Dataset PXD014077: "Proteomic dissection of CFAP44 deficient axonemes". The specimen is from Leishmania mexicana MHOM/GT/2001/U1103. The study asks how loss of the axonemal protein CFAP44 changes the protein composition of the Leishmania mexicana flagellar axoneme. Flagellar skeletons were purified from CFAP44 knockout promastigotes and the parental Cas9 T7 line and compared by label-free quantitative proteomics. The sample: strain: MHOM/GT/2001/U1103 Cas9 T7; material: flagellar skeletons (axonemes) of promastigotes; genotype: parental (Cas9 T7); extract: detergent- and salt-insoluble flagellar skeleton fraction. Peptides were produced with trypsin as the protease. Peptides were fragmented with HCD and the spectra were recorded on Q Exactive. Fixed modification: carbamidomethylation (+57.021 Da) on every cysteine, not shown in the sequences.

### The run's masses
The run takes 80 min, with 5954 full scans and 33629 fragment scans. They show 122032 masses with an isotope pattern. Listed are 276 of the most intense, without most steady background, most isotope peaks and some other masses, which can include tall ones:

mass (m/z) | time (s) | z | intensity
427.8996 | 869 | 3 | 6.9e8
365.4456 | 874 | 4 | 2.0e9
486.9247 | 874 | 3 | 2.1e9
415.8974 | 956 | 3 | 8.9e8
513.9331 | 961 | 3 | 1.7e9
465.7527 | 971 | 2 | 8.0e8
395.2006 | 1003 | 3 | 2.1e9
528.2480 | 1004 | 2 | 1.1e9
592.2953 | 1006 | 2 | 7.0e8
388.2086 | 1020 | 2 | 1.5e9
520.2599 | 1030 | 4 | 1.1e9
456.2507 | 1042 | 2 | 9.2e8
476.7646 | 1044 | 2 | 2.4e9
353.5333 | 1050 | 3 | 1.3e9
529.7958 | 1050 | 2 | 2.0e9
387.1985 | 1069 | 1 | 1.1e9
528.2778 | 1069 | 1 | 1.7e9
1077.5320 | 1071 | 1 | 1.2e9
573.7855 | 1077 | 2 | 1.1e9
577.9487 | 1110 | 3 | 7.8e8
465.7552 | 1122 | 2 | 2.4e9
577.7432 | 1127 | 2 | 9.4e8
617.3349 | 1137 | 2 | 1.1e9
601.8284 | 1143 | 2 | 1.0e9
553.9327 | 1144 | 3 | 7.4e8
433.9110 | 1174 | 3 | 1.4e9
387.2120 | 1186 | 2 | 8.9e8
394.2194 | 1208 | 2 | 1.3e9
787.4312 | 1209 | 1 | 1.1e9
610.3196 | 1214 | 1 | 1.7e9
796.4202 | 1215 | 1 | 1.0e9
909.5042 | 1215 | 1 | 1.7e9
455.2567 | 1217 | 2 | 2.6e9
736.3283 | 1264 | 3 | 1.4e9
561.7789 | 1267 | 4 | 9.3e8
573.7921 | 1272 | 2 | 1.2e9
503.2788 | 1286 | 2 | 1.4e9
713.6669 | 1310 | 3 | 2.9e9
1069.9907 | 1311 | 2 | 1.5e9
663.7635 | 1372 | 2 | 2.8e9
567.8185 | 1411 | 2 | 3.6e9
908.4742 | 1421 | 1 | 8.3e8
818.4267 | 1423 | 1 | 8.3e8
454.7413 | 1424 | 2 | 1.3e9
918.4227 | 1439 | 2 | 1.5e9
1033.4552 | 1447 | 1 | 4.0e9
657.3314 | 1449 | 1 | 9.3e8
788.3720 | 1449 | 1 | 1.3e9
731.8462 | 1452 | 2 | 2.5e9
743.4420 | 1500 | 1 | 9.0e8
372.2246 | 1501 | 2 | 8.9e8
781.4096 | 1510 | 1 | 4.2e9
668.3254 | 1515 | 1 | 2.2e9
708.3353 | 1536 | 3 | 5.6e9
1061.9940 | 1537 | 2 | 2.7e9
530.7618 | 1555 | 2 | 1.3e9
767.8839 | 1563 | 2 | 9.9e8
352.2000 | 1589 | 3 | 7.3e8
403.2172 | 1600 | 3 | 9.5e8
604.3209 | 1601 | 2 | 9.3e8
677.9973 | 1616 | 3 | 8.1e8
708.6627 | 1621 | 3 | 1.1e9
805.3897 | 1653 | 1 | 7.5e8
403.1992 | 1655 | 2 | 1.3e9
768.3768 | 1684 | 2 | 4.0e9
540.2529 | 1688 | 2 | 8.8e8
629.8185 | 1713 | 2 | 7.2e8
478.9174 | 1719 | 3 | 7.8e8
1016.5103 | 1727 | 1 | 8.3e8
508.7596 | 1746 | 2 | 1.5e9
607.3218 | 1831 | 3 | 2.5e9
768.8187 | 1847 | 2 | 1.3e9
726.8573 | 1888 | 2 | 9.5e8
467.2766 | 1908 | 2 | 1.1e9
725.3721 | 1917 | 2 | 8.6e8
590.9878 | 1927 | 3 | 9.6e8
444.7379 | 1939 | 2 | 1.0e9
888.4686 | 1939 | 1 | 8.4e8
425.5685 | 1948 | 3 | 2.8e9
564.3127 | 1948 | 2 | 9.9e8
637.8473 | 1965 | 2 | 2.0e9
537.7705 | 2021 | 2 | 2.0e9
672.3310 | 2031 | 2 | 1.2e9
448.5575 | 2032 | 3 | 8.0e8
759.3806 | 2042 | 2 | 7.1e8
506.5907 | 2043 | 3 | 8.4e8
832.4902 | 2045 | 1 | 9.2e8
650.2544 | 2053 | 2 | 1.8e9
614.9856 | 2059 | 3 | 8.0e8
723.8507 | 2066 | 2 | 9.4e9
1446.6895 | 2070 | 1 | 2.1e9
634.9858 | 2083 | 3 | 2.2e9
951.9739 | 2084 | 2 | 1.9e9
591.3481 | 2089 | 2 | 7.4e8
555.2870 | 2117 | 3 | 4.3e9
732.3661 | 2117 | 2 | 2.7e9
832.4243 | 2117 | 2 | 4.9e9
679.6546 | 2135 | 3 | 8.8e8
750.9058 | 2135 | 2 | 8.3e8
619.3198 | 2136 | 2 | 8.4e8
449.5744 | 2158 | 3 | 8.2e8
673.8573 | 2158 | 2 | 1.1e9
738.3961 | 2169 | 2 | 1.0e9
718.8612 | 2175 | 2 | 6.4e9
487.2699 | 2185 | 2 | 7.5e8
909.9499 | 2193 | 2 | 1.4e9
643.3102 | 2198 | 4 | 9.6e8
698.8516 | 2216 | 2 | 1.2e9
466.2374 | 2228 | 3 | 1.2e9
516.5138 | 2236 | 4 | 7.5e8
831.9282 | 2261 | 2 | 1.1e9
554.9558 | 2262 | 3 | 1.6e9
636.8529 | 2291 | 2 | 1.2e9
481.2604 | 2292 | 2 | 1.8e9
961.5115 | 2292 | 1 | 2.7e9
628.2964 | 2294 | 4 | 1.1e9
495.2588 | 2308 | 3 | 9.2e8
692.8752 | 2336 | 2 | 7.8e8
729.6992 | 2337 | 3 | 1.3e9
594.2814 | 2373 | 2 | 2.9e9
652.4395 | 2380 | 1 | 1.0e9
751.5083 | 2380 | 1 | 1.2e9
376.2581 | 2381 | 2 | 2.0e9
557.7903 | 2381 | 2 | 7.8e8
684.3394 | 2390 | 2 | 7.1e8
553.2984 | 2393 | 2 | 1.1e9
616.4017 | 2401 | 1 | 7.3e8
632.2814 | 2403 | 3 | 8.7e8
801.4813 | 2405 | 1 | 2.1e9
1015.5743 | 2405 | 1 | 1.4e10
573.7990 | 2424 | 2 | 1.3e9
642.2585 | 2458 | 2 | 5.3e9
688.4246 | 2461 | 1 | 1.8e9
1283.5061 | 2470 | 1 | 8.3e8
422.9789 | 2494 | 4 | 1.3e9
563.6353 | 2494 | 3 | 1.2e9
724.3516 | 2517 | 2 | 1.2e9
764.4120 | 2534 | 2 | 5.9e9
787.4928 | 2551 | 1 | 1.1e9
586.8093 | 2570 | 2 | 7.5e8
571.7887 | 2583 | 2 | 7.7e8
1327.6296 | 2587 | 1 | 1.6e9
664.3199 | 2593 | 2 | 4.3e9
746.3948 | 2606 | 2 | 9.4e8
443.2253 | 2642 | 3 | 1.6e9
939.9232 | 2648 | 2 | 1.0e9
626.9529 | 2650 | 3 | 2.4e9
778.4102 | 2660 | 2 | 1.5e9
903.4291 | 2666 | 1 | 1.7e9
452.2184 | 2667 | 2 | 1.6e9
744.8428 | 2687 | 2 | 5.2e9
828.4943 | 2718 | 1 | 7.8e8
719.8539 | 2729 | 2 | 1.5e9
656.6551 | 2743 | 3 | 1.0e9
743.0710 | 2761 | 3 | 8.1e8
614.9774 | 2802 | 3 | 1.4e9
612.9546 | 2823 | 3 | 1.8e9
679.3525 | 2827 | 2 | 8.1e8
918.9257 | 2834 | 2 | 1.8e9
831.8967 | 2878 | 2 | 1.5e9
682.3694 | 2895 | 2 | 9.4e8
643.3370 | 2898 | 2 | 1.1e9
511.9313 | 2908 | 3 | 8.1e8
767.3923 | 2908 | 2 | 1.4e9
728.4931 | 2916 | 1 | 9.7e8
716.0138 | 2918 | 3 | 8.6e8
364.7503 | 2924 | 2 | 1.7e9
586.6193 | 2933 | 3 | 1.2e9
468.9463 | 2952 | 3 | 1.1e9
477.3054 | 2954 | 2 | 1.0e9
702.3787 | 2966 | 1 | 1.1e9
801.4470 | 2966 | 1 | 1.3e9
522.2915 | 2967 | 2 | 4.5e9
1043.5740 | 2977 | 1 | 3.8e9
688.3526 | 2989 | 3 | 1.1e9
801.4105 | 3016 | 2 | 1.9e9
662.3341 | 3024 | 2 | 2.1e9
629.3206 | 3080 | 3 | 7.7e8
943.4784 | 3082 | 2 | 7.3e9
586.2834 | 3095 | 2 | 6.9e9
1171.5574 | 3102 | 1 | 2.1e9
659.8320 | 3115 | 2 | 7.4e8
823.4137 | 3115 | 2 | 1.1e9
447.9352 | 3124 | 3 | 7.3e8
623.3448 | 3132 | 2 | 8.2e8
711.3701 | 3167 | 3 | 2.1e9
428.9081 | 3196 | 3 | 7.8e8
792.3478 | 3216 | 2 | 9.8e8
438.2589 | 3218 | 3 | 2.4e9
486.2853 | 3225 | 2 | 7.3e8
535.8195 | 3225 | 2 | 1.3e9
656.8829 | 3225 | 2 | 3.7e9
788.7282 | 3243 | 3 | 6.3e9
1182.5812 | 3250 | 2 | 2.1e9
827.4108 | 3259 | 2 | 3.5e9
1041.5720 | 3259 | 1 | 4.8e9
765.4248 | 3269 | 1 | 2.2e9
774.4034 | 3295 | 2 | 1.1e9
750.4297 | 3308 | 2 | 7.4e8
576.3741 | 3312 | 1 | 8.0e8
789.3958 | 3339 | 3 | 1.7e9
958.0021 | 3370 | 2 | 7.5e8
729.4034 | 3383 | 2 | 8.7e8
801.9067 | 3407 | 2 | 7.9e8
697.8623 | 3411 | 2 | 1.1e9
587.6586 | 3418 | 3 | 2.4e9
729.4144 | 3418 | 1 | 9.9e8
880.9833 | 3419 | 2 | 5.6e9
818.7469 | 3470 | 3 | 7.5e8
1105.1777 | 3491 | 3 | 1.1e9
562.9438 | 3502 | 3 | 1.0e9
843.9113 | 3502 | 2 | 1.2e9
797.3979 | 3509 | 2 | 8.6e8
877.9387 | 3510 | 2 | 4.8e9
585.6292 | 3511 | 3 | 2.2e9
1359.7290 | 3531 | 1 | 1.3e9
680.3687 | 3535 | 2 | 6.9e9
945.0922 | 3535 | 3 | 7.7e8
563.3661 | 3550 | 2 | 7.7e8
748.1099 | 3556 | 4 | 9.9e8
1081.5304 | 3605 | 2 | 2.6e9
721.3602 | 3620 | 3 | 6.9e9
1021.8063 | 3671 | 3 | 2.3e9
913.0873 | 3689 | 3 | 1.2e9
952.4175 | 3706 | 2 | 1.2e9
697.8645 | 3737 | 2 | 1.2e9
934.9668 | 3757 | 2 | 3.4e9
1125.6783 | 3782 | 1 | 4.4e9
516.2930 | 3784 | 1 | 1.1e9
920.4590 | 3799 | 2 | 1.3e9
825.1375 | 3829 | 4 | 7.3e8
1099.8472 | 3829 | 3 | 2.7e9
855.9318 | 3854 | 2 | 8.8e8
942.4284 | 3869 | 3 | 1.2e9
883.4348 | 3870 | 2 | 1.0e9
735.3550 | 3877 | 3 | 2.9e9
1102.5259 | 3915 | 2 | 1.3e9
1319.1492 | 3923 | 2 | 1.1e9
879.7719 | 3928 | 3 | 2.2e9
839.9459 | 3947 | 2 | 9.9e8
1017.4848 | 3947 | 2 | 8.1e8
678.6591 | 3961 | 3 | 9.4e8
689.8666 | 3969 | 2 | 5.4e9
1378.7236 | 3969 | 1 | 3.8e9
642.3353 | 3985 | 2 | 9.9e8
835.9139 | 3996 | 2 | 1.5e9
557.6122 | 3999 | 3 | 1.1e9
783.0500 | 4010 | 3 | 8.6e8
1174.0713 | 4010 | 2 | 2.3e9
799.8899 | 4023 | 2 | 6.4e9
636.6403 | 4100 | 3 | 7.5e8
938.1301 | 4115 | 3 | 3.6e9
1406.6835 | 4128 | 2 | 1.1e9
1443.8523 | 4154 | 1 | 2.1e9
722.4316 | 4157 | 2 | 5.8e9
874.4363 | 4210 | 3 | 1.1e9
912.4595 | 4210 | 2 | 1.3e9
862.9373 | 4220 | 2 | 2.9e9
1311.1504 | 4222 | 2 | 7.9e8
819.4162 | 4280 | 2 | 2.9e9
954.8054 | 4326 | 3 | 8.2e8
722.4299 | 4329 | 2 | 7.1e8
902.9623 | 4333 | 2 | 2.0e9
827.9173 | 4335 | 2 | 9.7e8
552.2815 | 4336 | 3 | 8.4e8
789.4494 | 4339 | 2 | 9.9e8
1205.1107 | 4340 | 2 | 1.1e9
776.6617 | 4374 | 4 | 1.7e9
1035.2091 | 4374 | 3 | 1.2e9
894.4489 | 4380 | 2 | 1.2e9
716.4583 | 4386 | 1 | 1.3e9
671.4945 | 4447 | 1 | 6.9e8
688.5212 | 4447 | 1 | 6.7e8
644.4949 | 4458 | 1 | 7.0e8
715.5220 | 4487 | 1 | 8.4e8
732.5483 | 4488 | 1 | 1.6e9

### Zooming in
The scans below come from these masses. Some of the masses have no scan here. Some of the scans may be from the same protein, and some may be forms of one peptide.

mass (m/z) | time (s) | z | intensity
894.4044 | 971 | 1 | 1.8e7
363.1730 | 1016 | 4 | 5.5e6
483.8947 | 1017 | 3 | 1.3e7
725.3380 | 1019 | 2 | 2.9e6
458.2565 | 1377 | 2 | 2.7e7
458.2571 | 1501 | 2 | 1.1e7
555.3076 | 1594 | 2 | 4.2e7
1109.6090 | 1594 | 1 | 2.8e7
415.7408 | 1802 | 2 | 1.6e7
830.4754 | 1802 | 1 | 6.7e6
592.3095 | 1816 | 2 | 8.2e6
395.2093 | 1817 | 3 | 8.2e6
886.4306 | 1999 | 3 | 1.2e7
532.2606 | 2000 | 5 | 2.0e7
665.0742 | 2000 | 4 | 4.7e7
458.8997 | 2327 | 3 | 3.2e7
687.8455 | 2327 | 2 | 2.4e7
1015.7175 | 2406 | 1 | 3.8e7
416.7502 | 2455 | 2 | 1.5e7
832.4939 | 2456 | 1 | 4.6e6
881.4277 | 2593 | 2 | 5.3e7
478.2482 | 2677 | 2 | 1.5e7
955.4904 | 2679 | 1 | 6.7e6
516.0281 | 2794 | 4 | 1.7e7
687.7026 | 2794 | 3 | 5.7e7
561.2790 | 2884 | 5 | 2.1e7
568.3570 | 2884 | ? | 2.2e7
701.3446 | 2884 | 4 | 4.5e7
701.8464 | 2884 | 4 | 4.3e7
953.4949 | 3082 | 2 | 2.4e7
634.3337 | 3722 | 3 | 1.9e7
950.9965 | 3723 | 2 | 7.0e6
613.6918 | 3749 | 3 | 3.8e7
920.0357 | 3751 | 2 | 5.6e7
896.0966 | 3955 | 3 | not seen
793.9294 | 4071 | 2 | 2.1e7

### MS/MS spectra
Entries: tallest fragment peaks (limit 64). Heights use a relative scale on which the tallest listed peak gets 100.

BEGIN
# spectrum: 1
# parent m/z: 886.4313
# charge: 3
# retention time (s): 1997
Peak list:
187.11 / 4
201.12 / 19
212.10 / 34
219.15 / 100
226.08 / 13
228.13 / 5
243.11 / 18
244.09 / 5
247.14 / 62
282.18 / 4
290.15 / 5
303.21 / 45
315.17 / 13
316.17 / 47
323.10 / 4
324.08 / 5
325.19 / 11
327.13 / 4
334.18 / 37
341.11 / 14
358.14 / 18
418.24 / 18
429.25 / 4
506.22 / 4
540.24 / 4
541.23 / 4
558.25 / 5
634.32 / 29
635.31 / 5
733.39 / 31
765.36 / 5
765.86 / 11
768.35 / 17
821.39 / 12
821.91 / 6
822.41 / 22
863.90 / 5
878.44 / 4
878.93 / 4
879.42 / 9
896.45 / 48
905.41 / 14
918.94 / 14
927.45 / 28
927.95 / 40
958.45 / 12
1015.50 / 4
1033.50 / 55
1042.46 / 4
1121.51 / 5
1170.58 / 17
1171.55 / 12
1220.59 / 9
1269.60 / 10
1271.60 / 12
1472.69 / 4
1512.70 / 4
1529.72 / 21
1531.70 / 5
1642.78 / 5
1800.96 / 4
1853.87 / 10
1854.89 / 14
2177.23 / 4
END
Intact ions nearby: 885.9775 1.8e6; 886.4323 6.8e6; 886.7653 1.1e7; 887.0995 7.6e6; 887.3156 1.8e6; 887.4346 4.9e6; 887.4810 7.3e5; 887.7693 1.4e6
Assigned peaks: 303.21 [y2], 418.24 [y3], 634.32 [y5], 733.39 [y6], 896.45 [y7], 1033.50 [y8], 1170.58 [y9], 1271.60 [y10], 1472.69 [y12], 1529.72 [y13], 765.36 [y13²⁺], 1642.78 [y14], 821.91 [y14²⁺], 878.93 [y15²⁺], 1853.87 [y16], 927.45 [y16²⁺], 247.14 [b2], 334.18 [b3], 1015.50 [b9], 878.44 [y7-H2O], 879.42 [y7-NH3], 1512.70 [y13-NH3], 918.94 [y16-NH3²⁺], 316.17 [b3-H2O], 429.25 [b4-H2O], 219.15 [a2], 187.11 [internal-VS], 201.12 [internal-SL], 212.10 [internal-PN], 228.13 [internal-LN], 243.11 [internal-NQ], 315.17 [internal-SLN], 325.19 [internal-PNL], 327.13 [internal-DPN], 358.14 [internal-NQD], 927.95 [y16²⁺+i], 1854.89 [y16+i]
Ranked matches:
  FVSLNQDPNLGSNTHHYVSEDRK (0.99)

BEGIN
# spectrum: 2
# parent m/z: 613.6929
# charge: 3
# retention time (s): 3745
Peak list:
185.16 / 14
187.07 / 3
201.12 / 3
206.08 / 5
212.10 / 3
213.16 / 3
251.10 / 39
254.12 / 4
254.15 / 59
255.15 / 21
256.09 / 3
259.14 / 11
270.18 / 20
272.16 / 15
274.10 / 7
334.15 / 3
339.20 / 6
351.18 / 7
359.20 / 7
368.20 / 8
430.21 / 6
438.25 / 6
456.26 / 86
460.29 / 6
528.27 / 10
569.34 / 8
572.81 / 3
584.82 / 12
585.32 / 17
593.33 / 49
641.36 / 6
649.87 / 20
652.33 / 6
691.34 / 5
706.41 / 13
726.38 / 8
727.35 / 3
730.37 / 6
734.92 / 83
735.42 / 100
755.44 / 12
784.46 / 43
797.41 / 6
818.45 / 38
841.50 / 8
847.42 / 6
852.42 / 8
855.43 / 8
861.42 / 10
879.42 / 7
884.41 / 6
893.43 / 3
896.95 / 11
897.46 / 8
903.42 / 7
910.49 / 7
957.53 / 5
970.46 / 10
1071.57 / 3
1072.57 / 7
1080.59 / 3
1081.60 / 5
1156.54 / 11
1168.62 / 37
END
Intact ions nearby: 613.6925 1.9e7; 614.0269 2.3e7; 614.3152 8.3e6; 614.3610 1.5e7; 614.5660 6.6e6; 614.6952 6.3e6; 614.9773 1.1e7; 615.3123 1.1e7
Assigned peaks: 460.29 [y4], 818.45 [y7], 593.33 [y10²⁺], 649.87 [y11²⁺], 706.41 [y12²⁺], 734.92 [y13²⁺], 784.46 [y14²⁺], 272.16 [b3], 259.14 [y2-NH3], 957.53 [y8-NH3], 1071.57 [y9-NH3], 1168.62 [y10-NH3], 584.82 [y10-NH3²⁺], 641.36 [y11-NH3²⁺], 254.15 [b3-H2O], 185.16 [internal-LV-CO], 201.12 [internal-SL], 212.10 [internal-PN], 213.16 [internal-LV], 270.18 [internal-LVG], 368.20 [internal-PNR], 430.21 [internal-PFNA], 585.32 [y10-NH3²⁺+i], 735.42 [y13²⁺+i]
Ranked matches:
  ASLVGLLPNRPFNAITR (0.90)

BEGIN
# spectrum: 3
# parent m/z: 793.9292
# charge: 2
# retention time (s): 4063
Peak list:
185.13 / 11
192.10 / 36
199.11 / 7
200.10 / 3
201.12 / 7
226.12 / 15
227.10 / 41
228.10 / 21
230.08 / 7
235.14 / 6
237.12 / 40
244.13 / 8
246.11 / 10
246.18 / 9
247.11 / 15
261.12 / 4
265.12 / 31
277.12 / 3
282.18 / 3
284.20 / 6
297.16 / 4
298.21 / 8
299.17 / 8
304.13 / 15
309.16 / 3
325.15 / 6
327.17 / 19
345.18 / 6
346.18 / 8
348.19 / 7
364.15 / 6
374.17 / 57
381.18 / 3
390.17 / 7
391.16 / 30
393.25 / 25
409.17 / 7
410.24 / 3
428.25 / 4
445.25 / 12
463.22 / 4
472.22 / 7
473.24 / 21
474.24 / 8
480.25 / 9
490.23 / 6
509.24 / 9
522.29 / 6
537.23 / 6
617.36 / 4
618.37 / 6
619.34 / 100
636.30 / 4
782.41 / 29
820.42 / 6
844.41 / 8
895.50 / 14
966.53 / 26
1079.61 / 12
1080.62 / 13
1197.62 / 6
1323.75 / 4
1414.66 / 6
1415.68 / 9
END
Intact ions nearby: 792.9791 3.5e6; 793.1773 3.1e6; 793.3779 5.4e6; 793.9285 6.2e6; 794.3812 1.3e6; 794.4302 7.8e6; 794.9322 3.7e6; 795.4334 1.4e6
Assigned peaks: 246.18 [y2], 393.25 [y3], 522.29 [y4], 619.34 [y5], 782.41 [y6], 895.50 [y7], 966.53 [y8], 1079.61 [y9], 265.12 [b2], 409.17 [b4], 247.11 [b2-H2O], 304.13 [b3-H2O], 391.16 [b4-H2O], 490.23 [b5-H2O], 237.12 [a2], 381.18 [a4], 185.13 [internal-IA], 199.11 [internal-PE-CO], 226.12 [internal-GSV-H2O], 227.10 [internal-PE], 228.10 [internal-TGS-H2O], 244.13 [internal-GSV], 246.11 [internal-TGS], 261.12 [internal-YP], 277.12 [internal-EF], 284.20 [internal-VIA], 298.21 [internal-IAL], 345.18 [internal-TGSV], 348.19 [internal-ALY], 374.17 [internal-PEF], 390.17 [internal-YPE], 473.24 [internal-PEFV], 537.23 [internal-YPEF], 1080.62 [y9+i]
Ranked matches:
  YTGSVIALYPEFVK (0.99)

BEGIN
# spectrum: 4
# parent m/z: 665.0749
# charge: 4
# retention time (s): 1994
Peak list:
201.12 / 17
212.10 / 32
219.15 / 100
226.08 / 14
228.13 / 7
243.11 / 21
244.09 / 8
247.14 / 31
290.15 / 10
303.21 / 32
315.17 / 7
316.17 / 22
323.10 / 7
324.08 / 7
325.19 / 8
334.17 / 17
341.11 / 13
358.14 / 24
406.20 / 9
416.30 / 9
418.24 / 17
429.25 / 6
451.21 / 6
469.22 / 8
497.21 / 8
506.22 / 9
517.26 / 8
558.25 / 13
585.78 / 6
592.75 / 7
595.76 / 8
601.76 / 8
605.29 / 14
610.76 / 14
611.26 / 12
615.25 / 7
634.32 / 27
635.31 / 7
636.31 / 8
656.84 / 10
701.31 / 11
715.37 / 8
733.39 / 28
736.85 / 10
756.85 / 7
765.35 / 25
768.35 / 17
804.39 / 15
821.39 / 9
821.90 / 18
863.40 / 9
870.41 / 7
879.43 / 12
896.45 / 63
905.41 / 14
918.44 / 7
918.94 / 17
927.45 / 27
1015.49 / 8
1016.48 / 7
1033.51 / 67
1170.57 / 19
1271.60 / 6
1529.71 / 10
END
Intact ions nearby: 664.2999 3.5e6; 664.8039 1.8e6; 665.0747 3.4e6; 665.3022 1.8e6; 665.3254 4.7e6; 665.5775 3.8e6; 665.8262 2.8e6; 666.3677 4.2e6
Same neutral mass as scan 1, at another charge and at about the same time. The peaks in common include that scan's y7, y8, y9, y10, y13, y13²⁺, y14²⁺ and y16²⁺.
Assigned peaks: 303.21 [y2], 418.24 [y3], 634.32 [y5], 733.39 [y6], 896.45 [y7], 1033.51 [y8], 517.26 [y8²⁺], 1170.57 [y9], 585.78 [y9²⁺], 1271.60 [y10], 636.31 [y10²⁺], 736.85 [y12²⁺], 1529.71 [y13], 765.35 [y13²⁺], 821.90 [y14²⁺], 927.45 [y16²⁺], 247.14 [b2], 334.17 [b3], 804.39 [b7], 1015.49 [b9], 715.37 [y6-H2O], 879.43 [y7-NH3], 1016.48 [y8-NH3], 756.85 [y13-NH3²⁺], 870.41 [y15-NH3²⁺], 918.44 [y16-H2O²⁺], 918.94 [y16-NH3²⁺], 316.17 [b3-H2O], 429.25 [b4-H2O], 219.15 [a2], 201.12 [internal-SL], 212.10 [internal-PN], 228.13 [internal-LN], 243.11 [internal-NQ], 244.09 [internal-QD], 315.17 [internal-SLN], 325.19 [internal-PNL], 358.14 [internal-NQD]
Ranked matches:
  FVSLNQDPNLGSNTHHYVSEDRK (0.99)

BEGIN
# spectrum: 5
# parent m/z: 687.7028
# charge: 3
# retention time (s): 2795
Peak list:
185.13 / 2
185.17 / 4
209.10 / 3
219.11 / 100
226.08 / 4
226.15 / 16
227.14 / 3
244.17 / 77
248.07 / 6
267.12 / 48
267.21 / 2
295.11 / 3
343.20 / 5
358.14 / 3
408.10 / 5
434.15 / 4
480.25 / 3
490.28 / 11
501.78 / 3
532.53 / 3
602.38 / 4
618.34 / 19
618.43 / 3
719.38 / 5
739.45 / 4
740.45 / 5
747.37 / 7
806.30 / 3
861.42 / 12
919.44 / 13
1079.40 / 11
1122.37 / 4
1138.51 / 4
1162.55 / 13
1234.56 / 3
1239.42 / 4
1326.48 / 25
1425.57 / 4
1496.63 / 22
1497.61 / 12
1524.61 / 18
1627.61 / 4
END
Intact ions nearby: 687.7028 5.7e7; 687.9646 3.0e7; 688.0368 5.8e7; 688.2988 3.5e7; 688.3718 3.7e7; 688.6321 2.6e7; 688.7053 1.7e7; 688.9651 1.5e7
Assigned peaks: 602.38 [y5], 739.45 [y6], 343.20 [b3], 490.28 [b4], 618.34 [b5], 747.37 [b6], 861.42 [b7], 1138.51 [b9], 1234.56 [b10-NH3], 719.38 [a6]
Ranked matches:
  RSVFQENYNLAHTQLLK (0.90)

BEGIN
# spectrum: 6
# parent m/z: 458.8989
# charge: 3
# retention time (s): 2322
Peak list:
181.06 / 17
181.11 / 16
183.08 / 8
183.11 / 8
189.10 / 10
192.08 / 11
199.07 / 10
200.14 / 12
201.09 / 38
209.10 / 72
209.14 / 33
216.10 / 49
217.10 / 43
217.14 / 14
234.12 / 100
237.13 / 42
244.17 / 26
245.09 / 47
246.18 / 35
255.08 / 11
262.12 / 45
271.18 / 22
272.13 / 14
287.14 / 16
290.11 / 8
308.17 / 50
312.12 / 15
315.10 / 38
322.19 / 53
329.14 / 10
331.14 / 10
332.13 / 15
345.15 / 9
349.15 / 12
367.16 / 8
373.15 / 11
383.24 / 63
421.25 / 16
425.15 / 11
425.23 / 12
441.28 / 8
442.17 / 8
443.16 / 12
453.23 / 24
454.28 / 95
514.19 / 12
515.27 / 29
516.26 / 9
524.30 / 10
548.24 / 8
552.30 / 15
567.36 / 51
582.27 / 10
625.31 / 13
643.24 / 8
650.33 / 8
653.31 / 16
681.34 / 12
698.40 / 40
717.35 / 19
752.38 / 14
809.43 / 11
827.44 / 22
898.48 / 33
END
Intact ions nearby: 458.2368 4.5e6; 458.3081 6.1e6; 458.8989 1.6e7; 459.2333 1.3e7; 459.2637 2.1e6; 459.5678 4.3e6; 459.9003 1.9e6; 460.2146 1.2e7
Assigned peaks: 246.18 [y2], 383.24 [y3], 454.28 [y4], 567.36 [y5], 698.40 [y6], 827.44 [y7], 898.48 [y8], 262.12 [b2], 349.15 [b3], 548.24 [b5], 809.43 [y7-H2O], 245.09 [b2-NH3], 331.14 [b3-H2O], 332.13 [b3-NH3], 234.12 [a2], 453.23 [prec-NH3³⁺], 181.11 [internal-AH-CO], 183.08 [internal-AE-H2O], 201.09 [internal-AE], 209.10 [internal-AH], 209.14 [internal-HV-CO], 216.10 [internal-SQ], 237.13 [internal-HV], 287.14 [internal-SQA], 308.17 [internal-AHV], 322.19 [internal-IAH], 329.14 [internal-QAE], 421.25 [internal-IAHV]
Ranked matches:
  NFSQAEMIAHVK (0.99)

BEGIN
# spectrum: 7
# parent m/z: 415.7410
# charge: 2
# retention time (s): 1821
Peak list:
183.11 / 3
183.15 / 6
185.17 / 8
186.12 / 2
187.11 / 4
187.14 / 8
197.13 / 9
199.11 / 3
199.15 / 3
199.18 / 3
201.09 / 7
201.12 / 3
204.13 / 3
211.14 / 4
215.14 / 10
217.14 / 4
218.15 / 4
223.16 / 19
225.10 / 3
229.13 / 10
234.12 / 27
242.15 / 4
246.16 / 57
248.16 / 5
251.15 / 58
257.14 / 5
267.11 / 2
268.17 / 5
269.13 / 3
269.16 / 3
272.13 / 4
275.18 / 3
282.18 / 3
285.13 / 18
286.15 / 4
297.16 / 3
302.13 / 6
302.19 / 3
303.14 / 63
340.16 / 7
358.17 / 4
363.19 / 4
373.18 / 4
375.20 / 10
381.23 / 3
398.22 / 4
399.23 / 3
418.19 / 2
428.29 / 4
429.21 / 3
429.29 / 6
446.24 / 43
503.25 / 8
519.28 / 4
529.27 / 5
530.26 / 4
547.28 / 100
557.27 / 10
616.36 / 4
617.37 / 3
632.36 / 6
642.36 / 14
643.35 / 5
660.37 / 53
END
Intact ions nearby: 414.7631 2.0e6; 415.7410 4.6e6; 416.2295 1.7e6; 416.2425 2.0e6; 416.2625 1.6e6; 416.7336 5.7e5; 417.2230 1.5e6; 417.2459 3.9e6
Assigned peaks: 246.16 [y2], 375.20 [y3], 446.24 [y4], 547.28 [y5], 660.37 [y6], 229.13 [y2-NH3], 358.17 [y3-NH3], 529.27 [y5-H2O], 530.26 [y5-NH3], 642.36 [y6-H2O], 187.14 [internal-LT-CO], 197.13 [internal-LT-H2O], 201.09 [internal-AE], 215.14 [internal-LT], 272.13 [internal-AEA], 302.13 [internal-TAE]
Ranked matches:
  GLLTAEAR (0.99)

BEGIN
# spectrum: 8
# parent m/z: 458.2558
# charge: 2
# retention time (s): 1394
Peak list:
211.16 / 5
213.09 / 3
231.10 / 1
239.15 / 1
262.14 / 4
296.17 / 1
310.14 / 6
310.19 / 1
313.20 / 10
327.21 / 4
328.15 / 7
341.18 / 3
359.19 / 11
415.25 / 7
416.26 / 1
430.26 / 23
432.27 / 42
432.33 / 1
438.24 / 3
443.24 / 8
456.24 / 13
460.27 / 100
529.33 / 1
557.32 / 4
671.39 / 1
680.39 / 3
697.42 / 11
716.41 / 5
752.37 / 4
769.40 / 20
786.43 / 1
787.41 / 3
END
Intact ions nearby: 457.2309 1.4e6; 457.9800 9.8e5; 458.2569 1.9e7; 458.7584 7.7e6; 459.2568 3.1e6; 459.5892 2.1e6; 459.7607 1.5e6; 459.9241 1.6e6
Assigned peaks: no assignments
Ranked matches: no confident match

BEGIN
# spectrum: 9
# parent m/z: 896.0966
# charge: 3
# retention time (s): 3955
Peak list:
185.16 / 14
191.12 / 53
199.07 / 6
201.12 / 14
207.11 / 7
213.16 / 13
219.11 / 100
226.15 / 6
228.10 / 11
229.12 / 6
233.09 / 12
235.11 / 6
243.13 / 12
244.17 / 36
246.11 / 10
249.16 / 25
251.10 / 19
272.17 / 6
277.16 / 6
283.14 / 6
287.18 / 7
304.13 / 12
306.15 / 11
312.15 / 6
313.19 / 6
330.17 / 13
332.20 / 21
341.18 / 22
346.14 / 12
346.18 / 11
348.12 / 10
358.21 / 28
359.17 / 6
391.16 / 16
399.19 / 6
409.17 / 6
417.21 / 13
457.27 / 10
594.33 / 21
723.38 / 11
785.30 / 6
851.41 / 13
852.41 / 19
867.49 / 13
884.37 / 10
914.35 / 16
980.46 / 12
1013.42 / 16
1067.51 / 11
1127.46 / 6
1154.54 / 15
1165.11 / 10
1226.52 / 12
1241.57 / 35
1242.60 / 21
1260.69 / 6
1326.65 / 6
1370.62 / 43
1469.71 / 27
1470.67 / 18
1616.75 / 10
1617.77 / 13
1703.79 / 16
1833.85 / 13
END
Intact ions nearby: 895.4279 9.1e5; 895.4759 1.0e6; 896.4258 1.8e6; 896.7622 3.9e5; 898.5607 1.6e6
Assigned peaks: 244.17 [y2], 358.21 [y3], 457.27 [y4], 594.33 [y5], 723.38 [y6], 1067.51 [y9], 1154.54 [y10], 1241.57 [y11], 1370.62 [y12], 1469.71 [y13], 1616.75 [y14], 1703.79 [y15], 219.11 [b2], 332.20 [b3], 1833.85 [b17], 226.15 [y2-H2O], 341.18 [y3-NH3], 191.12 [a2], 201.12 [internal-SI], 207.11 [internal-SF-CO], 228.10 [internal-SAS-H2O], 229.12 [internal-VE], 233.09 [internal-YS-H2O], 235.11 [internal-SF], 243.13 [internal-IE], 246.11 [internal-SAS], 249.16 [internal-IY-CO], 251.10 [internal-YS], 277.16 [internal-IY], 312.15 [internal-SIE-H2O], 330.17 [internal-SIE], 409.17 [internal-YSAS], 1617.77 [y14+i]
Ranked matches:
  FAIYSASIESFVESSSQEEHVNPK selected as M+1 (0.99)

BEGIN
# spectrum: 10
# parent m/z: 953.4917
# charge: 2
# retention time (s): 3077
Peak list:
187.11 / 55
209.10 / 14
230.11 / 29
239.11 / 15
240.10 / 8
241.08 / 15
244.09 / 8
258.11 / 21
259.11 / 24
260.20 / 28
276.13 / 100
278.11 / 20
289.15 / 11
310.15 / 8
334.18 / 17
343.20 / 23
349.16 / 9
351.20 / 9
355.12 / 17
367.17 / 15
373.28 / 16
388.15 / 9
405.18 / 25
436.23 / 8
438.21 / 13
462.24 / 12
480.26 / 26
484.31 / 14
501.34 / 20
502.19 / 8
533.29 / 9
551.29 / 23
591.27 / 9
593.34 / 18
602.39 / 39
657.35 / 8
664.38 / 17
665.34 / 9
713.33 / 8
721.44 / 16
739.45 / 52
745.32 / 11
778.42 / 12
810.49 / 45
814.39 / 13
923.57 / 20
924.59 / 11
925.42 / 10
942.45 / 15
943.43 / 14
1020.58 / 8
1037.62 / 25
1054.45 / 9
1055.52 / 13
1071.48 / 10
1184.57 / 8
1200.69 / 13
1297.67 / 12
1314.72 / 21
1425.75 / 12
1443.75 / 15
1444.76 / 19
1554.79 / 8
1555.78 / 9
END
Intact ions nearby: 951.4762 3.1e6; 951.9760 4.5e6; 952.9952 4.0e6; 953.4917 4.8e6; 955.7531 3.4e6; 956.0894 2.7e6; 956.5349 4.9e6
Assigned peaks: 260.20 [y2], 373.28 [y3], 501.34 [y4], 602.39 [y5], 739.45 [y6], 810.49 [y7], 923.57 [y8], 1037.62 [y9], 1200.69 [y10], 1314.72 [y11], 1443.75 [y12], 187.11 [b2], 334.18 [b3], 462.24 [b4], 591.27 [b5], 484.31 [y4-NH3], 721.44 [y6-H2O], 1020.58 [y9-NH3], 1297.67 [y11-NH3], 1425.75 [y12-H2O], 1554.79 [y13-NH3], 814.39 [b14-H2O²⁺], 209.10 [internal-AH], 230.11 [internal-TQ], 239.11 [internal-HT], 240.10 [internal-QE-H2O], 244.09 [internal-EN], 258.11 [internal-QE], 276.13 [internal-FQ], 278.11 [internal-NY], 310.15 [internal-AHT], 343.20 [internal-TQL], 349.16 [internal-HTQ-H2O], 367.17 [internal-HTQ], 405.18 [internal-FQE], 436.23 [internal-NLAH], 438.21 [internal-AHTQ], 480.26 [internal-HTQL], 1444.76 [y12+i]
Ranked matches:
  SVFQENYNLAHTQLLK selected as M+1 (0.85)

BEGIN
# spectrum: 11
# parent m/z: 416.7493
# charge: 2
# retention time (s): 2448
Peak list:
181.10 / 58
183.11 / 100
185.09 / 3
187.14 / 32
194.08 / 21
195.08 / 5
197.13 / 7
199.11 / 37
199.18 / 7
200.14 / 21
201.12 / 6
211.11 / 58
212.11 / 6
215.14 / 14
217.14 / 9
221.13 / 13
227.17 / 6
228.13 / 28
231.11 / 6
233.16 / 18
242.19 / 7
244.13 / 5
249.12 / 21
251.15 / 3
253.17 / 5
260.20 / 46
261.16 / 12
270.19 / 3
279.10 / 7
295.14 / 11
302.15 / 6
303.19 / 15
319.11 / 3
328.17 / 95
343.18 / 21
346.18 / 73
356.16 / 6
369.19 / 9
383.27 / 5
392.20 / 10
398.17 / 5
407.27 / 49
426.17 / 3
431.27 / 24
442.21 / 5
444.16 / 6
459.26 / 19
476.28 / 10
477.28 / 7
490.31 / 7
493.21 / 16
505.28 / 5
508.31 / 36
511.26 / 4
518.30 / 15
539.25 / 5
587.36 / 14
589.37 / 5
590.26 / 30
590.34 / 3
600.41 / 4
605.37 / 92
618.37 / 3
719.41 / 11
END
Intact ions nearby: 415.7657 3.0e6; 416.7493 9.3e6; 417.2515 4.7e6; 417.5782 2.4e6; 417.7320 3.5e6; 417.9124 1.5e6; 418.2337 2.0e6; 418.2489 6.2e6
Assigned peaks: 260.20 [y2], 407.27 [y3], 508.31 [y4], 605.37 [y5], 303.19 [y5²⁺], 719.41 [y6], 228.13 [b2], 242.19 [y2-H2O], 490.31 [y4-H2O], 587.36 [y5-H2O], 211.11 [b2-NH3], 200.14 [a2], 328.17 [internal-PTF-H2O], 346.18 [internal-PTF], 459.26 [internal-PTFL]
Ranked matches:
  LNPTFLK (0.99)

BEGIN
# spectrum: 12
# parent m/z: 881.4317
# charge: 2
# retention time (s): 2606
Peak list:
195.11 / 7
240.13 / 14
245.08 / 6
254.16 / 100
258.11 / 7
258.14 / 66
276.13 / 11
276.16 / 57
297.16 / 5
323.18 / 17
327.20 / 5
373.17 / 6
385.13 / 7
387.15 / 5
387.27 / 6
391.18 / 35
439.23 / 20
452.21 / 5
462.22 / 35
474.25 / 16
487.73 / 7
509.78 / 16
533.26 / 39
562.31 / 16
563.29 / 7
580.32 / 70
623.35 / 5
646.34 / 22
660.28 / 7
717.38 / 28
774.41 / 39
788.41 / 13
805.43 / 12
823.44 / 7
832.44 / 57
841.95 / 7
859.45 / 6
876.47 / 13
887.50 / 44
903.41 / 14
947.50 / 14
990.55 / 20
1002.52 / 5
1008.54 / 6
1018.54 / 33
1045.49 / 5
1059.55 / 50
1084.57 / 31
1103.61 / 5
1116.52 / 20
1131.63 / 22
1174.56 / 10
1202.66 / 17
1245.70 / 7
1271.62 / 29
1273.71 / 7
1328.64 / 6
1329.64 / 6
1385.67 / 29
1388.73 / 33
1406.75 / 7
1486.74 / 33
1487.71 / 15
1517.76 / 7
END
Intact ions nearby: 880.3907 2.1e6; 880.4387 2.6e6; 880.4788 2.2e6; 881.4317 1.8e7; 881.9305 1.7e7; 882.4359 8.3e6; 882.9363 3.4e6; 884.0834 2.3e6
Assigned peaks: 387.27 [y3], 717.38 [y6], 774.41 [y7], 887.50 [y8], 1002.52 [y9], 1059.55 [y10], 1174.56 [y11], 1271.62 [y12], 1328.64 [y13], 1385.67 [y14], 1486.74 [y15], 276.13 [b2], 240.13 [internal-LGS-H2O], 258.14 [internal-LGS], 373.17 [internal-DLGS], 385.13 [internal-PDGD], 1329.64 [y13+i]
Ranked matches:
  FQTGGPDGDLGSNEVLR (0.90)

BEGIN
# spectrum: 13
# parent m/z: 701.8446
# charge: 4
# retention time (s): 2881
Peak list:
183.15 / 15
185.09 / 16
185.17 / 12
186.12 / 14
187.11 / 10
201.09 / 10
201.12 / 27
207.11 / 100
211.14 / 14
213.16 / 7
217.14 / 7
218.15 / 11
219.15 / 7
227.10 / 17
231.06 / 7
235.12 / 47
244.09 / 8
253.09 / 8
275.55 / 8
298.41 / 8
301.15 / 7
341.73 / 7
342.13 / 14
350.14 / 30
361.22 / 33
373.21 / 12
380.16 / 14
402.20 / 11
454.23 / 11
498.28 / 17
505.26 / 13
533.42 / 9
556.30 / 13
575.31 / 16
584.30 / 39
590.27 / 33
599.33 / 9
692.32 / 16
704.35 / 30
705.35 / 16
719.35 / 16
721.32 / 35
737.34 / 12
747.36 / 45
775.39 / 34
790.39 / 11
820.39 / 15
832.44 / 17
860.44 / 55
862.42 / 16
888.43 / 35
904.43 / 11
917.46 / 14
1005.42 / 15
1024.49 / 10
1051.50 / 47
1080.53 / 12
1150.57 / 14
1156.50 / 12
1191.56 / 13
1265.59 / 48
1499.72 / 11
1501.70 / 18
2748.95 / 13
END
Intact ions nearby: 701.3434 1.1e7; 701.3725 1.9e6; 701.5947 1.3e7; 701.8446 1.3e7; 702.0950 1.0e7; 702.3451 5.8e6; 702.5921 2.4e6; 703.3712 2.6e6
Assigned peaks: 361.22 [y3], 498.28 [y4], 599.33 [y5], 888.43 [y8], 1051.50 [y9], 1150.57 [y10], 1265.59 [y11], 1499.72 [y13], 737.34 [b7], 1024.49 [y19-H2O²⁺], 207.11 [a2], 301.15 [internal-GKD], 342.13 [internal-DPE], 350.14 [internal-PHD], 402.20 [internal-TGKD], 454.23 [internal-PELGG]
Ranked matches:
  SFTTGKDPELGGIPHDVYGMTTHSVR selected as M+2 (0.90)

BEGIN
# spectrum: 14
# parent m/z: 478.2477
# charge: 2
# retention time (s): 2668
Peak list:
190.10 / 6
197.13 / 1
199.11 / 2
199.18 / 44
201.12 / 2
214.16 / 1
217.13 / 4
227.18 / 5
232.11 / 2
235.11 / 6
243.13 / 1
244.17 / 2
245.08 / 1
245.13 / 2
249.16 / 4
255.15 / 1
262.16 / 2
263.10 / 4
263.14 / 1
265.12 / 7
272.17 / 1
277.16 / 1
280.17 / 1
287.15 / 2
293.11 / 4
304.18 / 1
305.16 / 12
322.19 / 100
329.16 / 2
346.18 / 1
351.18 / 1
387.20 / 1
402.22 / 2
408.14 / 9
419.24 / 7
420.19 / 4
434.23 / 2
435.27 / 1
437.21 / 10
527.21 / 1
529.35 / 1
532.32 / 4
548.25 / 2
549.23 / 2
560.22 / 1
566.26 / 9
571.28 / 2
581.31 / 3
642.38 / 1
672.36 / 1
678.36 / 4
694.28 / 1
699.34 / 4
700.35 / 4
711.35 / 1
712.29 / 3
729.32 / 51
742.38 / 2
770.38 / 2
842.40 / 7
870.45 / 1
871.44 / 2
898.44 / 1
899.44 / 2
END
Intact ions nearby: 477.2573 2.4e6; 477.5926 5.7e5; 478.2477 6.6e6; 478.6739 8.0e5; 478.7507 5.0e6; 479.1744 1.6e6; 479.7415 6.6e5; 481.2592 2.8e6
Assigned peaks: 322.19 [y2], 437.21 [y3], 566.26 [y4], 729.32 [y5], 842.40 [y6], 227.18 [b2], 304.18 [y2-H2O], 305.16 [y2-NH3], 420.19 [y3-NH3], 548.25 [y4-H2O], 549.23 [y4-NH3], 712.29 [y5-NH3], 199.18 [a2], 235.11 [internal-DF-CO], 245.08 [internal-ED], 249.16 [internal-IY-CO], 263.10 [internal-DF], 265.12 [internal-YE-CO], 277.16 [internal-IY], 293.11 [internal-YE], 408.14 [internal-YED]
Ranked matches:
  LIYEDFR (0.99)

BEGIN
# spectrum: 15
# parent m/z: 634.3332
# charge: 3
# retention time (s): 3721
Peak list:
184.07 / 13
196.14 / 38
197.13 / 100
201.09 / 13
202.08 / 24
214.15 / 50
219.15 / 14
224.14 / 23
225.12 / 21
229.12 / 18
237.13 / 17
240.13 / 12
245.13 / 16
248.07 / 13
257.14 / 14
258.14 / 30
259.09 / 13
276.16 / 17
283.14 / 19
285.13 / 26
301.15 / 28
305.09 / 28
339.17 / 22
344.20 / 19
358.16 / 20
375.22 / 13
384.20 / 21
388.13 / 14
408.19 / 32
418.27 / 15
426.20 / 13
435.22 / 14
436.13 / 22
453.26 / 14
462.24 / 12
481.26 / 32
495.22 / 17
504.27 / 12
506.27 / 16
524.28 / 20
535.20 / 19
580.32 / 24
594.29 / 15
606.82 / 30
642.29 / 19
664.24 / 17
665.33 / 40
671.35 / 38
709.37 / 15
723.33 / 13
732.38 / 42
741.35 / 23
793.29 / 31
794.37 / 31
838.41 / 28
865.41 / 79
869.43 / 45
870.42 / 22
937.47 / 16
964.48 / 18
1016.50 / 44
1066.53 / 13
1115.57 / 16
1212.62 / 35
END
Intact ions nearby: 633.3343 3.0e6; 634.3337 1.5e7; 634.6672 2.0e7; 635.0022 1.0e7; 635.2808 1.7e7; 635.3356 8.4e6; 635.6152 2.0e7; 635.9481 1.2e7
Assigned peaks: 276.16 [y2], 375.22 [y3], 504.27 [y4], 732.38 [y6], 869.43 [y7], 435.22 [y7²⁺], 1016.50 [y8], 1115.57 [y9], 1212.62 [y10], 606.82 [y10²⁺], 258.14 [y2-H2O], 224.14 [b2-H2O], 225.12 [b2-NH3], 339.17 [b3-NH3], 426.20 [b4-NH3], 524.28 [b5-H2O], 671.35 [b6-H2O], 214.15 [a2], 283.14 [internal-NSV-H2O], 301.15 [internal-NSV], 344.20 [internal-VFP], 358.16 [internal-VEE], 384.20 [internal-VFH], 481.26 [internal-PVFH], 495.22 [internal-HVEE], 580.32 [internal-PVFHV], 709.37 [internal-PVFHVE]
Ranked matches:
  QLNSVFPVFHVEEVEK (0.99)
Likely interfering peptide: CSGMVEEFVAESCSAIK, charge 3, m/z 635.28; its peaks: 248.07 [b2], 305.09 [b3], 418.27 [y4], 436.13 [b4], 535.20 [b5], 664.24 [b6], 665.33 [y6], 793.29 [b7], 794.37 [y7], 865.41 [y8], 964.48 [y9]

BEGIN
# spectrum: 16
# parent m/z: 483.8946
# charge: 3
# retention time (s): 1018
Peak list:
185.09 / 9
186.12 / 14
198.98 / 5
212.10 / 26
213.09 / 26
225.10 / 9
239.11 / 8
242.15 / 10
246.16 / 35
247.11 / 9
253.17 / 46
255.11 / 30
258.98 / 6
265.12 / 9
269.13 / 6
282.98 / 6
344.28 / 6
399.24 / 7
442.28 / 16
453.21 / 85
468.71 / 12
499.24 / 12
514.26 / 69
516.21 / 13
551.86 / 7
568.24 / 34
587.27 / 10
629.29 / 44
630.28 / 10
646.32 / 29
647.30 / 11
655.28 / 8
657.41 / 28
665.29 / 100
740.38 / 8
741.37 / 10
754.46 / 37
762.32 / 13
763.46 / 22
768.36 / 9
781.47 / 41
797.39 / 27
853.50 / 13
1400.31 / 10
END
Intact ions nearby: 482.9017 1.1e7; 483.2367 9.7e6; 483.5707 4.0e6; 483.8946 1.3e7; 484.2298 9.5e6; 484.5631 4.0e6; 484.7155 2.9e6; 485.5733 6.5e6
Assigned peaks: 453.21 [y3], 568.24 [y4], 665.29 [y5], 468.71 [y7²⁺], 399.24 [b3], 514.26 [b4], 629.29 [b5], 499.24 [b8²⁺], 253.17 [b2-NH3], 768.36 [b6-NH3], 185.09 [internal-PD-CO], 213.09 [internal-PD], 516.21 [internal-REDD]
Ranked matches:
  LREDDRPDYDR (0.99)

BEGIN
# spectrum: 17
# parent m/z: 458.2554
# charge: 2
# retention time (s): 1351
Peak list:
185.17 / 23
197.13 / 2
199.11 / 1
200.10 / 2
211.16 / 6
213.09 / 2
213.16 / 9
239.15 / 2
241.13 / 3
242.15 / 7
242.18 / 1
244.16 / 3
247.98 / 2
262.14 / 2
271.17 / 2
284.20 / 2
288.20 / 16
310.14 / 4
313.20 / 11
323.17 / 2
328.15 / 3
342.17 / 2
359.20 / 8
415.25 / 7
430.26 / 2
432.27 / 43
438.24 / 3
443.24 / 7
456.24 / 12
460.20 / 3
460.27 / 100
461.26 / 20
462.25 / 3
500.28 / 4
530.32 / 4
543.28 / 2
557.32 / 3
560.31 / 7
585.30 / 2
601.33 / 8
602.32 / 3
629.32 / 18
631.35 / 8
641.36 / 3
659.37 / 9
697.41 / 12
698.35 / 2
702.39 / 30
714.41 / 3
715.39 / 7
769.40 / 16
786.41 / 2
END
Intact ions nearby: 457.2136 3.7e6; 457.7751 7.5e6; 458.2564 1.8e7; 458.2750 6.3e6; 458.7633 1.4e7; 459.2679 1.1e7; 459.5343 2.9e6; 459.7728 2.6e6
Assigned peaks: no assignments
Ranked matches: none found

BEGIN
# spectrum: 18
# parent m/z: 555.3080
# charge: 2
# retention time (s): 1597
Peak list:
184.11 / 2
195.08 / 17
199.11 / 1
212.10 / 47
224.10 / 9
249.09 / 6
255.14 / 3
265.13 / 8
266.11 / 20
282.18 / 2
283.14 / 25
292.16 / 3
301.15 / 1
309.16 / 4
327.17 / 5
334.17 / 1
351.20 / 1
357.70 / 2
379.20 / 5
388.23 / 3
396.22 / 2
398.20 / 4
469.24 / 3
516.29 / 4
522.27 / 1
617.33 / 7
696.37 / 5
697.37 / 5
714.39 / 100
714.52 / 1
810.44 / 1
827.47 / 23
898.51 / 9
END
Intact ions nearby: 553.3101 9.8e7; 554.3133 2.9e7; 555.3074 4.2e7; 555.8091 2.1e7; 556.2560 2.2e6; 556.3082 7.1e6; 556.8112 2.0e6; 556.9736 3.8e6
Assigned peaks: 388.23 [y4], 516.29 [y5], 617.33 [y6], 714.39 [y7], 357.70 [y7²⁺], 827.47 [y8], 898.51 [y9], 212.10 [b2], 283.14 [b3], 396.22 [b4], 696.37 [y7-H2O], 697.37 [y7-NH3], 810.44 [y8-NH3], 195.08 [b2-NH3], 265.13 [b3-H2O], 266.11 [b3-NH3], 379.20 [b4-NH3], 184.11 [a2], 255.14 [a3], 199.11 [internal-PT], 282.18 [internal-PAL], 301.15 [internal-TQA], 309.16 [internal-PTQ-H2O], 327.17 [internal-PTQ], 398.20 [internal-PTQA], 469.24 [internal-PTQAA]
Ranked matches:
  NPALPTQAAAR (0.99)

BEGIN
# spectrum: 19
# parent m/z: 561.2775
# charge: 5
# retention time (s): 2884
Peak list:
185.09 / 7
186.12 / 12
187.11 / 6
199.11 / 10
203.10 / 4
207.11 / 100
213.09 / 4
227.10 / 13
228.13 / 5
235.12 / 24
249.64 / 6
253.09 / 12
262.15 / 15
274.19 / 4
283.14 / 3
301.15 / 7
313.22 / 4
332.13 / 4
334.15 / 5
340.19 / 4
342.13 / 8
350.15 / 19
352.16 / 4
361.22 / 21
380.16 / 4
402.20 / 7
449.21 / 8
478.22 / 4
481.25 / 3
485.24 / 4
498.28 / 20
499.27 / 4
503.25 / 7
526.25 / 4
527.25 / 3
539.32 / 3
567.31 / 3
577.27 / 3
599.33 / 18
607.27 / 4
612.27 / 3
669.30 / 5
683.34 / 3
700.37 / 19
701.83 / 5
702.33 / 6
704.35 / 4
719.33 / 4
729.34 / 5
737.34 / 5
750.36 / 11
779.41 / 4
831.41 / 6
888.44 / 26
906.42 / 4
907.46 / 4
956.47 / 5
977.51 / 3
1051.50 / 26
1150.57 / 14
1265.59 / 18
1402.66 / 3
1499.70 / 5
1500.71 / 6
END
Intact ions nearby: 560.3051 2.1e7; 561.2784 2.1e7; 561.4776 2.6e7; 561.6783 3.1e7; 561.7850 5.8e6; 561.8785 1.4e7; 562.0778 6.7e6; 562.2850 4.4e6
Assigned peaks: 274.19 [y2], 361.22 [y3], 498.28 [y4], 249.64 [y4²⁺], 599.33 [y5], 700.37 [y6], 831.41 [y7], 888.44 [y8], 1051.50 [y9], 526.25 [y9²⁺], 1150.57 [y10], 1265.59 [y11], 1402.66 [y12], 701.83 [y12²⁺], 1499.70 [y13], 750.36 [y13²⁺], 737.34 [b7], 481.25 [y4-NH3], 683.34 [y6-NH3], 719.33 [b7-H2O], 207.11 [a2], 185.09 [internal-DP-CO], 186.12 [internal-GK], 187.11 [internal-SV], 199.11 [internal-PE-CO], 203.10 [internal-TT], 213.09 [internal-DP], 227.10 [internal-PE], 228.13 [internal-LGG], 235.12 [internal-PH], 253.09 [internal-HD], 301.15 [internal-GKD], 340.19 [internal-PEL], 342.13 [internal-DPE], 350.15 [internal-PHD], 352.16 [internal-HDV], 402.20 [internal-TGKD], 449.21 [internal-PHDV], 567.31 [internal-PELGGI], 669.30 [internal-PHDVYG], 702.33 [y12²⁺+i], 1500.71 [y13+i]
Ranked matches:
  SFTTGKDPELGGIPHDVYGMTTHSVR (0.99)

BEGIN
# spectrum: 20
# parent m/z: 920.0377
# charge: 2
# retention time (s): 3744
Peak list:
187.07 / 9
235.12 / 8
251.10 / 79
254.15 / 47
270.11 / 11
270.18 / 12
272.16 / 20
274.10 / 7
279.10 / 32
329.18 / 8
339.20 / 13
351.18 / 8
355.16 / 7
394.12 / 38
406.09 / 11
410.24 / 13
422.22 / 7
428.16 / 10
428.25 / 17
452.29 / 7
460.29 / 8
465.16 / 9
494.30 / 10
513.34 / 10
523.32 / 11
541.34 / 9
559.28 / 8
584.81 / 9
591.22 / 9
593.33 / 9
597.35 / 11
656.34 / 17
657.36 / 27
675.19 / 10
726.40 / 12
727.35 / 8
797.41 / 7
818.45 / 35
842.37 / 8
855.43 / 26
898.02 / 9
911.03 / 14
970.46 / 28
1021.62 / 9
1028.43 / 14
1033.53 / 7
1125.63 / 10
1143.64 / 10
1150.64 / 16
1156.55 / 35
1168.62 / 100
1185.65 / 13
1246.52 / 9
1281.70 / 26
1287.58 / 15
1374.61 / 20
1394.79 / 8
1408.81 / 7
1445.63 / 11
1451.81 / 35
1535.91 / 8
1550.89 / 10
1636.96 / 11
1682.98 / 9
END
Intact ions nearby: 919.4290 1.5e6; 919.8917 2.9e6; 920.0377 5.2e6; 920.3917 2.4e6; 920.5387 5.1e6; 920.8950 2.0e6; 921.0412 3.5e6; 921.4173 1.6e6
Same neutral mass as scan 2, at another charge and at about the same time. Recurring here: that scan's b3, y4, y7 and y10²⁺.
Assigned peaks: 460.29 [y4], 818.45 [y7], 1185.65 [y10], 593.33 [y10²⁺], 272.16 [b3], 428.25 [b5], 541.34 [b6], 1021.62 [b10], 1168.62 [y10-NH3], 584.81 [y10-NH3²⁺], 1281.70 [y11-NH3], 1394.79 [y12-NH3], 1451.81 [y13-NH3], 1550.89 [y14-NH3], 254.15 [b3-H2O], 410.24 [b5-H2O], 523.32 [b6-H2O], 513.34 [a6], 911.03 [prec-H2O²⁺], 270.18 [internal-LVG]
Ranked matches:
  ASLVGLLPNRPFNAITR (0.90)
Likely interfering peptide: DYDASMWDEEFFRK, charge 2, m/z 919.89; its peaks: 279.10 [b2], 394.12 [b3], 465.16 [b4], 597.35 [y4], 726.40 [y5], 855.43 [y6], 970.46 [y7], 1156.55 [y8], 1287.58 [y9], 1374.61 [y10]

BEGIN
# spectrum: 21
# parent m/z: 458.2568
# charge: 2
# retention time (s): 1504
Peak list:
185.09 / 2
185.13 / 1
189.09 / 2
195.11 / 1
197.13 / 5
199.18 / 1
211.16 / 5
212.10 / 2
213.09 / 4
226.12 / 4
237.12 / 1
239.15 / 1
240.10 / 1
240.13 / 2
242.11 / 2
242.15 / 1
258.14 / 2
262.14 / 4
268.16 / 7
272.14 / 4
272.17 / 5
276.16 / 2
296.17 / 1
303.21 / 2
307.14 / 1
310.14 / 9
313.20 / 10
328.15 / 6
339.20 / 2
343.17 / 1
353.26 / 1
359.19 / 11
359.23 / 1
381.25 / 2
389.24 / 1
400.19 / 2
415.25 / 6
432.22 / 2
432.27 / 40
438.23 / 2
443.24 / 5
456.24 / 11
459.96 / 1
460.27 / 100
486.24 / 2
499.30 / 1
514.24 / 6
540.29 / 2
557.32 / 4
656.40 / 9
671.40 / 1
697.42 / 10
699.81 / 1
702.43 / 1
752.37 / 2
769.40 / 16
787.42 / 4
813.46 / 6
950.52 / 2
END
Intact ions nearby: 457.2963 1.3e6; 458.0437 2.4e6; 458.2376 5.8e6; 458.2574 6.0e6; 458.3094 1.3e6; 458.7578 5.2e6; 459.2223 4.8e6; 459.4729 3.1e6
Assigned peaks: no assignments
Ranked matches: no peptide assigned

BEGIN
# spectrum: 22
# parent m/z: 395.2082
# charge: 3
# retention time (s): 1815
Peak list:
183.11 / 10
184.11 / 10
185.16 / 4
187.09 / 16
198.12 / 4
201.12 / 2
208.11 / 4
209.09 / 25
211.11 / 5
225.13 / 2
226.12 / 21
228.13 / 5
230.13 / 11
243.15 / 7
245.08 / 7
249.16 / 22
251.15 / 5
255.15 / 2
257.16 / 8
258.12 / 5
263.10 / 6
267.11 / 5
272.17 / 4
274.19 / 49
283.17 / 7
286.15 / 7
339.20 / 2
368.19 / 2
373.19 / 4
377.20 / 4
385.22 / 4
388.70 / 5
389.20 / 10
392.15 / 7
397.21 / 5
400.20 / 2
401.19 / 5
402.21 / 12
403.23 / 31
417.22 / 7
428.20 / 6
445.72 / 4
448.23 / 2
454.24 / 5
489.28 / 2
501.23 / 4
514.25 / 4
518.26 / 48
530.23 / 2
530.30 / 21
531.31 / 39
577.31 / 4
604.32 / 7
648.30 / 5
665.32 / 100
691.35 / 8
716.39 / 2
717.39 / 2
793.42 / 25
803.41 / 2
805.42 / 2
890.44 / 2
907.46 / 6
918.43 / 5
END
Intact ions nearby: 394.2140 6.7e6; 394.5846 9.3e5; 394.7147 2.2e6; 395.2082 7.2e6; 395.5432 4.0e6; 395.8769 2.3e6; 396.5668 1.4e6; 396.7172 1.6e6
Assigned peaks: 274.19 [y2], 403.23 [y3], 518.26 [y4], 665.32 [y5], 793.42 [y6], 397.21 [y6²⁺], 907.46 [y7], 454.24 [y7²⁺], 257.16 [y2-NH3], 385.22 [y3-H2O], 501.23 [y4-NH3], 648.30 [y5-NH3], 388.70 [y6-NH3²⁺], 890.44 [y7-NH3], 445.72 [y7-NH3²⁺], 373.19 [b3-H2O], 249.16 [a2], 389.20 [prec-H2O³⁺], 228.13 [internal-LN], 243.15 [internal-NK], 245.08 [internal-DE], 263.10 [internal-FD], 392.15 [internal-FDE]
Ranked matches:
  YLNKFDEVR (0.99)

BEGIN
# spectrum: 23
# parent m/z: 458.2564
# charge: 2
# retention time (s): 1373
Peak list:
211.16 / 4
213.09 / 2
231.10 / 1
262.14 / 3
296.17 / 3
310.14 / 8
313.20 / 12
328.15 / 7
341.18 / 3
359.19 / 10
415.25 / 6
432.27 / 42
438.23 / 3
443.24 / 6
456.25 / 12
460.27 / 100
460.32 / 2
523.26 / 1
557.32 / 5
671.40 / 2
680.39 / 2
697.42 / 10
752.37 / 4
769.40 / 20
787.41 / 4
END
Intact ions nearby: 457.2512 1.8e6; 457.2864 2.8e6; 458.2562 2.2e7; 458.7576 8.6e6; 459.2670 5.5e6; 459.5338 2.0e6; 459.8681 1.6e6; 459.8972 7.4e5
Assigned peaks: no assignments
Ranked matches: no peptide assigned

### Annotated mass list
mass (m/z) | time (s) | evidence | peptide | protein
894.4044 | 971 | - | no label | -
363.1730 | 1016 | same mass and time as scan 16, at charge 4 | LREDDRPDYDR | NAD-specific glutamate dehydrogenase (E9AQA0)
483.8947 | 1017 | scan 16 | LREDDRPDYDR | NAD-specific glutamate dehydrogenase (E9AQA0)
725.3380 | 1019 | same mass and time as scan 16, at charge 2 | LREDDRPDYDR | NAD-specific glutamate dehydrogenase (E9AQA0)
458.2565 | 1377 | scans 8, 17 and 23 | no label | -
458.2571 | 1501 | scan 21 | no label | -
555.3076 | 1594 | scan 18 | NPALPTQAAAR | NAD-specific glutamate dehydrogenase (E9AQA0)
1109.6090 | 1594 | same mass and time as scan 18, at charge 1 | NPALPTQAAAR | NAD-specific glutamate dehydrogenase (E9AQA0)
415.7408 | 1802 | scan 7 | GLLTAEAR | NAD-specific glutamate dehydrogenase (E9AQA0)
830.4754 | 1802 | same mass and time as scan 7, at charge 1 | GLLTAEAR | NAD-specific glutamate dehydrogenase (E9AQA0)
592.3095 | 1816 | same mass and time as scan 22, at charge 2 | YLNKFDEVR | NAD-specific glutamate dehydrogenase (E9AQA0)
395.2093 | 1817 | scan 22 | YLNKFDEVR | NAD-specific glutamate dehydrogenase (E9AQA0)
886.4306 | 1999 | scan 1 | FVSLNQDPNLGSNTHHYVSEDRK | NAD-specific glutamate dehydrogenase (E9AQA0)
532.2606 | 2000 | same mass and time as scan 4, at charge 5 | FVSLNQDPNLGSNTHHYVSEDRK | NAD-specific glutamate dehydrogenase (E9AQA0)
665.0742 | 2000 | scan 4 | FVSLNQDPNLGSNTHHYVSEDRK | NAD-specific glutamate dehydrogenase (E9AQA0)
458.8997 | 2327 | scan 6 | NFSQAEMIAHVK | NAD-specific glutamate dehydrogenase (E9AQA0)
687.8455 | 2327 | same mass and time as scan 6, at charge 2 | NFSQAEMIAHVK | NAD-specific glutamate dehydrogenase (E9AQA0)
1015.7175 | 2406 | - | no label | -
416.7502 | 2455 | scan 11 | LNPTFLK | NAD-specific glutamate dehydrogenase (E9AQA0)
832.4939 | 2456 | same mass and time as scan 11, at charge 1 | LNPTFLK | NAD-specific glutamate dehydrogenase (E9AQA0)
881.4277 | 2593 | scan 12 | FQTGGPDGDLGSNEVLR | NAD-specific glutamate dehydrogenase (E9AQA0)
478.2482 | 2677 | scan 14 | LIYEDFR | NAD-specific glutamate dehydrogenase (E9AQA0)
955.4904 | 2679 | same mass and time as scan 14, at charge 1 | LIYEDFR | NAD-specific glutamate dehydrogenase (E9AQA0)
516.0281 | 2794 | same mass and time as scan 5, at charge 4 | RSVFQENYNLAHTQLLK | NAD-specific glutamate dehydrogenase (E9AQA0)
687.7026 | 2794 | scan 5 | RSVFQENYNLAHTQLLK | NAD-specific glutamate dehydrogenase (E9AQA0)
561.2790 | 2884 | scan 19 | SFTTGKDPELGGIPHDVYGMTTHSVR | NAD-specific glutamate dehydrogenase (E9AQA0)
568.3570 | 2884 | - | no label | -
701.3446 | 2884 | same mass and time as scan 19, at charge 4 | SFTTGKDPELGGIPHDVYGMTTHSVR | NAD-specific glutamate dehydrogenase (E9AQA0)
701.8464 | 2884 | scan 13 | SFTTGKDPELGGIPHDVYGMTTHSVR selected as M+2 | NAD-specific glutamate dehydrogenase (E9AQA0)
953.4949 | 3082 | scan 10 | SVFQENYNLAHTQLLK selected as M+1 | NAD-specific glutamate dehydrogenase (E9AQA0)
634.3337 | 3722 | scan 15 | QLNSVFPVFHVEEVEK | NAD-specific glutamate dehydrogenase (E9AQA0)
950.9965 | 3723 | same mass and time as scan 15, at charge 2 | QLNSVFPVFHVEEVEK | NAD-specific glutamate dehydrogenase (E9AQA0)
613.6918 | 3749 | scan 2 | ASLVGLLPNRPFNAITR | NAD-specific glutamate dehydrogenase (E9AQA0)
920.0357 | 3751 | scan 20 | ASLVGLLPNRPFNAITR | NAD-specific glutamate dehydrogenase (E9AQA0)
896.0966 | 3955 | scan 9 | FAIYSASIESFVESSSQEEHVNPK selected as M+1 | NAD-specific glutamate dehydrogenase (E9AQA0)
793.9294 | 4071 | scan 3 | YTGSVIALYPEFVK | NAD-specific glutamate dehydrogenase (E9AQA0)

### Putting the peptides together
- Scans 1, 2, 3, 4, 5, 6, 7, 9, 10, 11, 12, 13, 14, 15, 16, 18, 19, 20 and 22: 16 peptides of NAD-specific glutamate dehydrogenase (LMXM_15_1010, E9AQA0). These scans cover residues 87-106, 144-201, 218-233, 296-312, 379-399, 418-428, 458-464, 513-529, 548-556, 619-644 and 664-680 of its 1017 residues.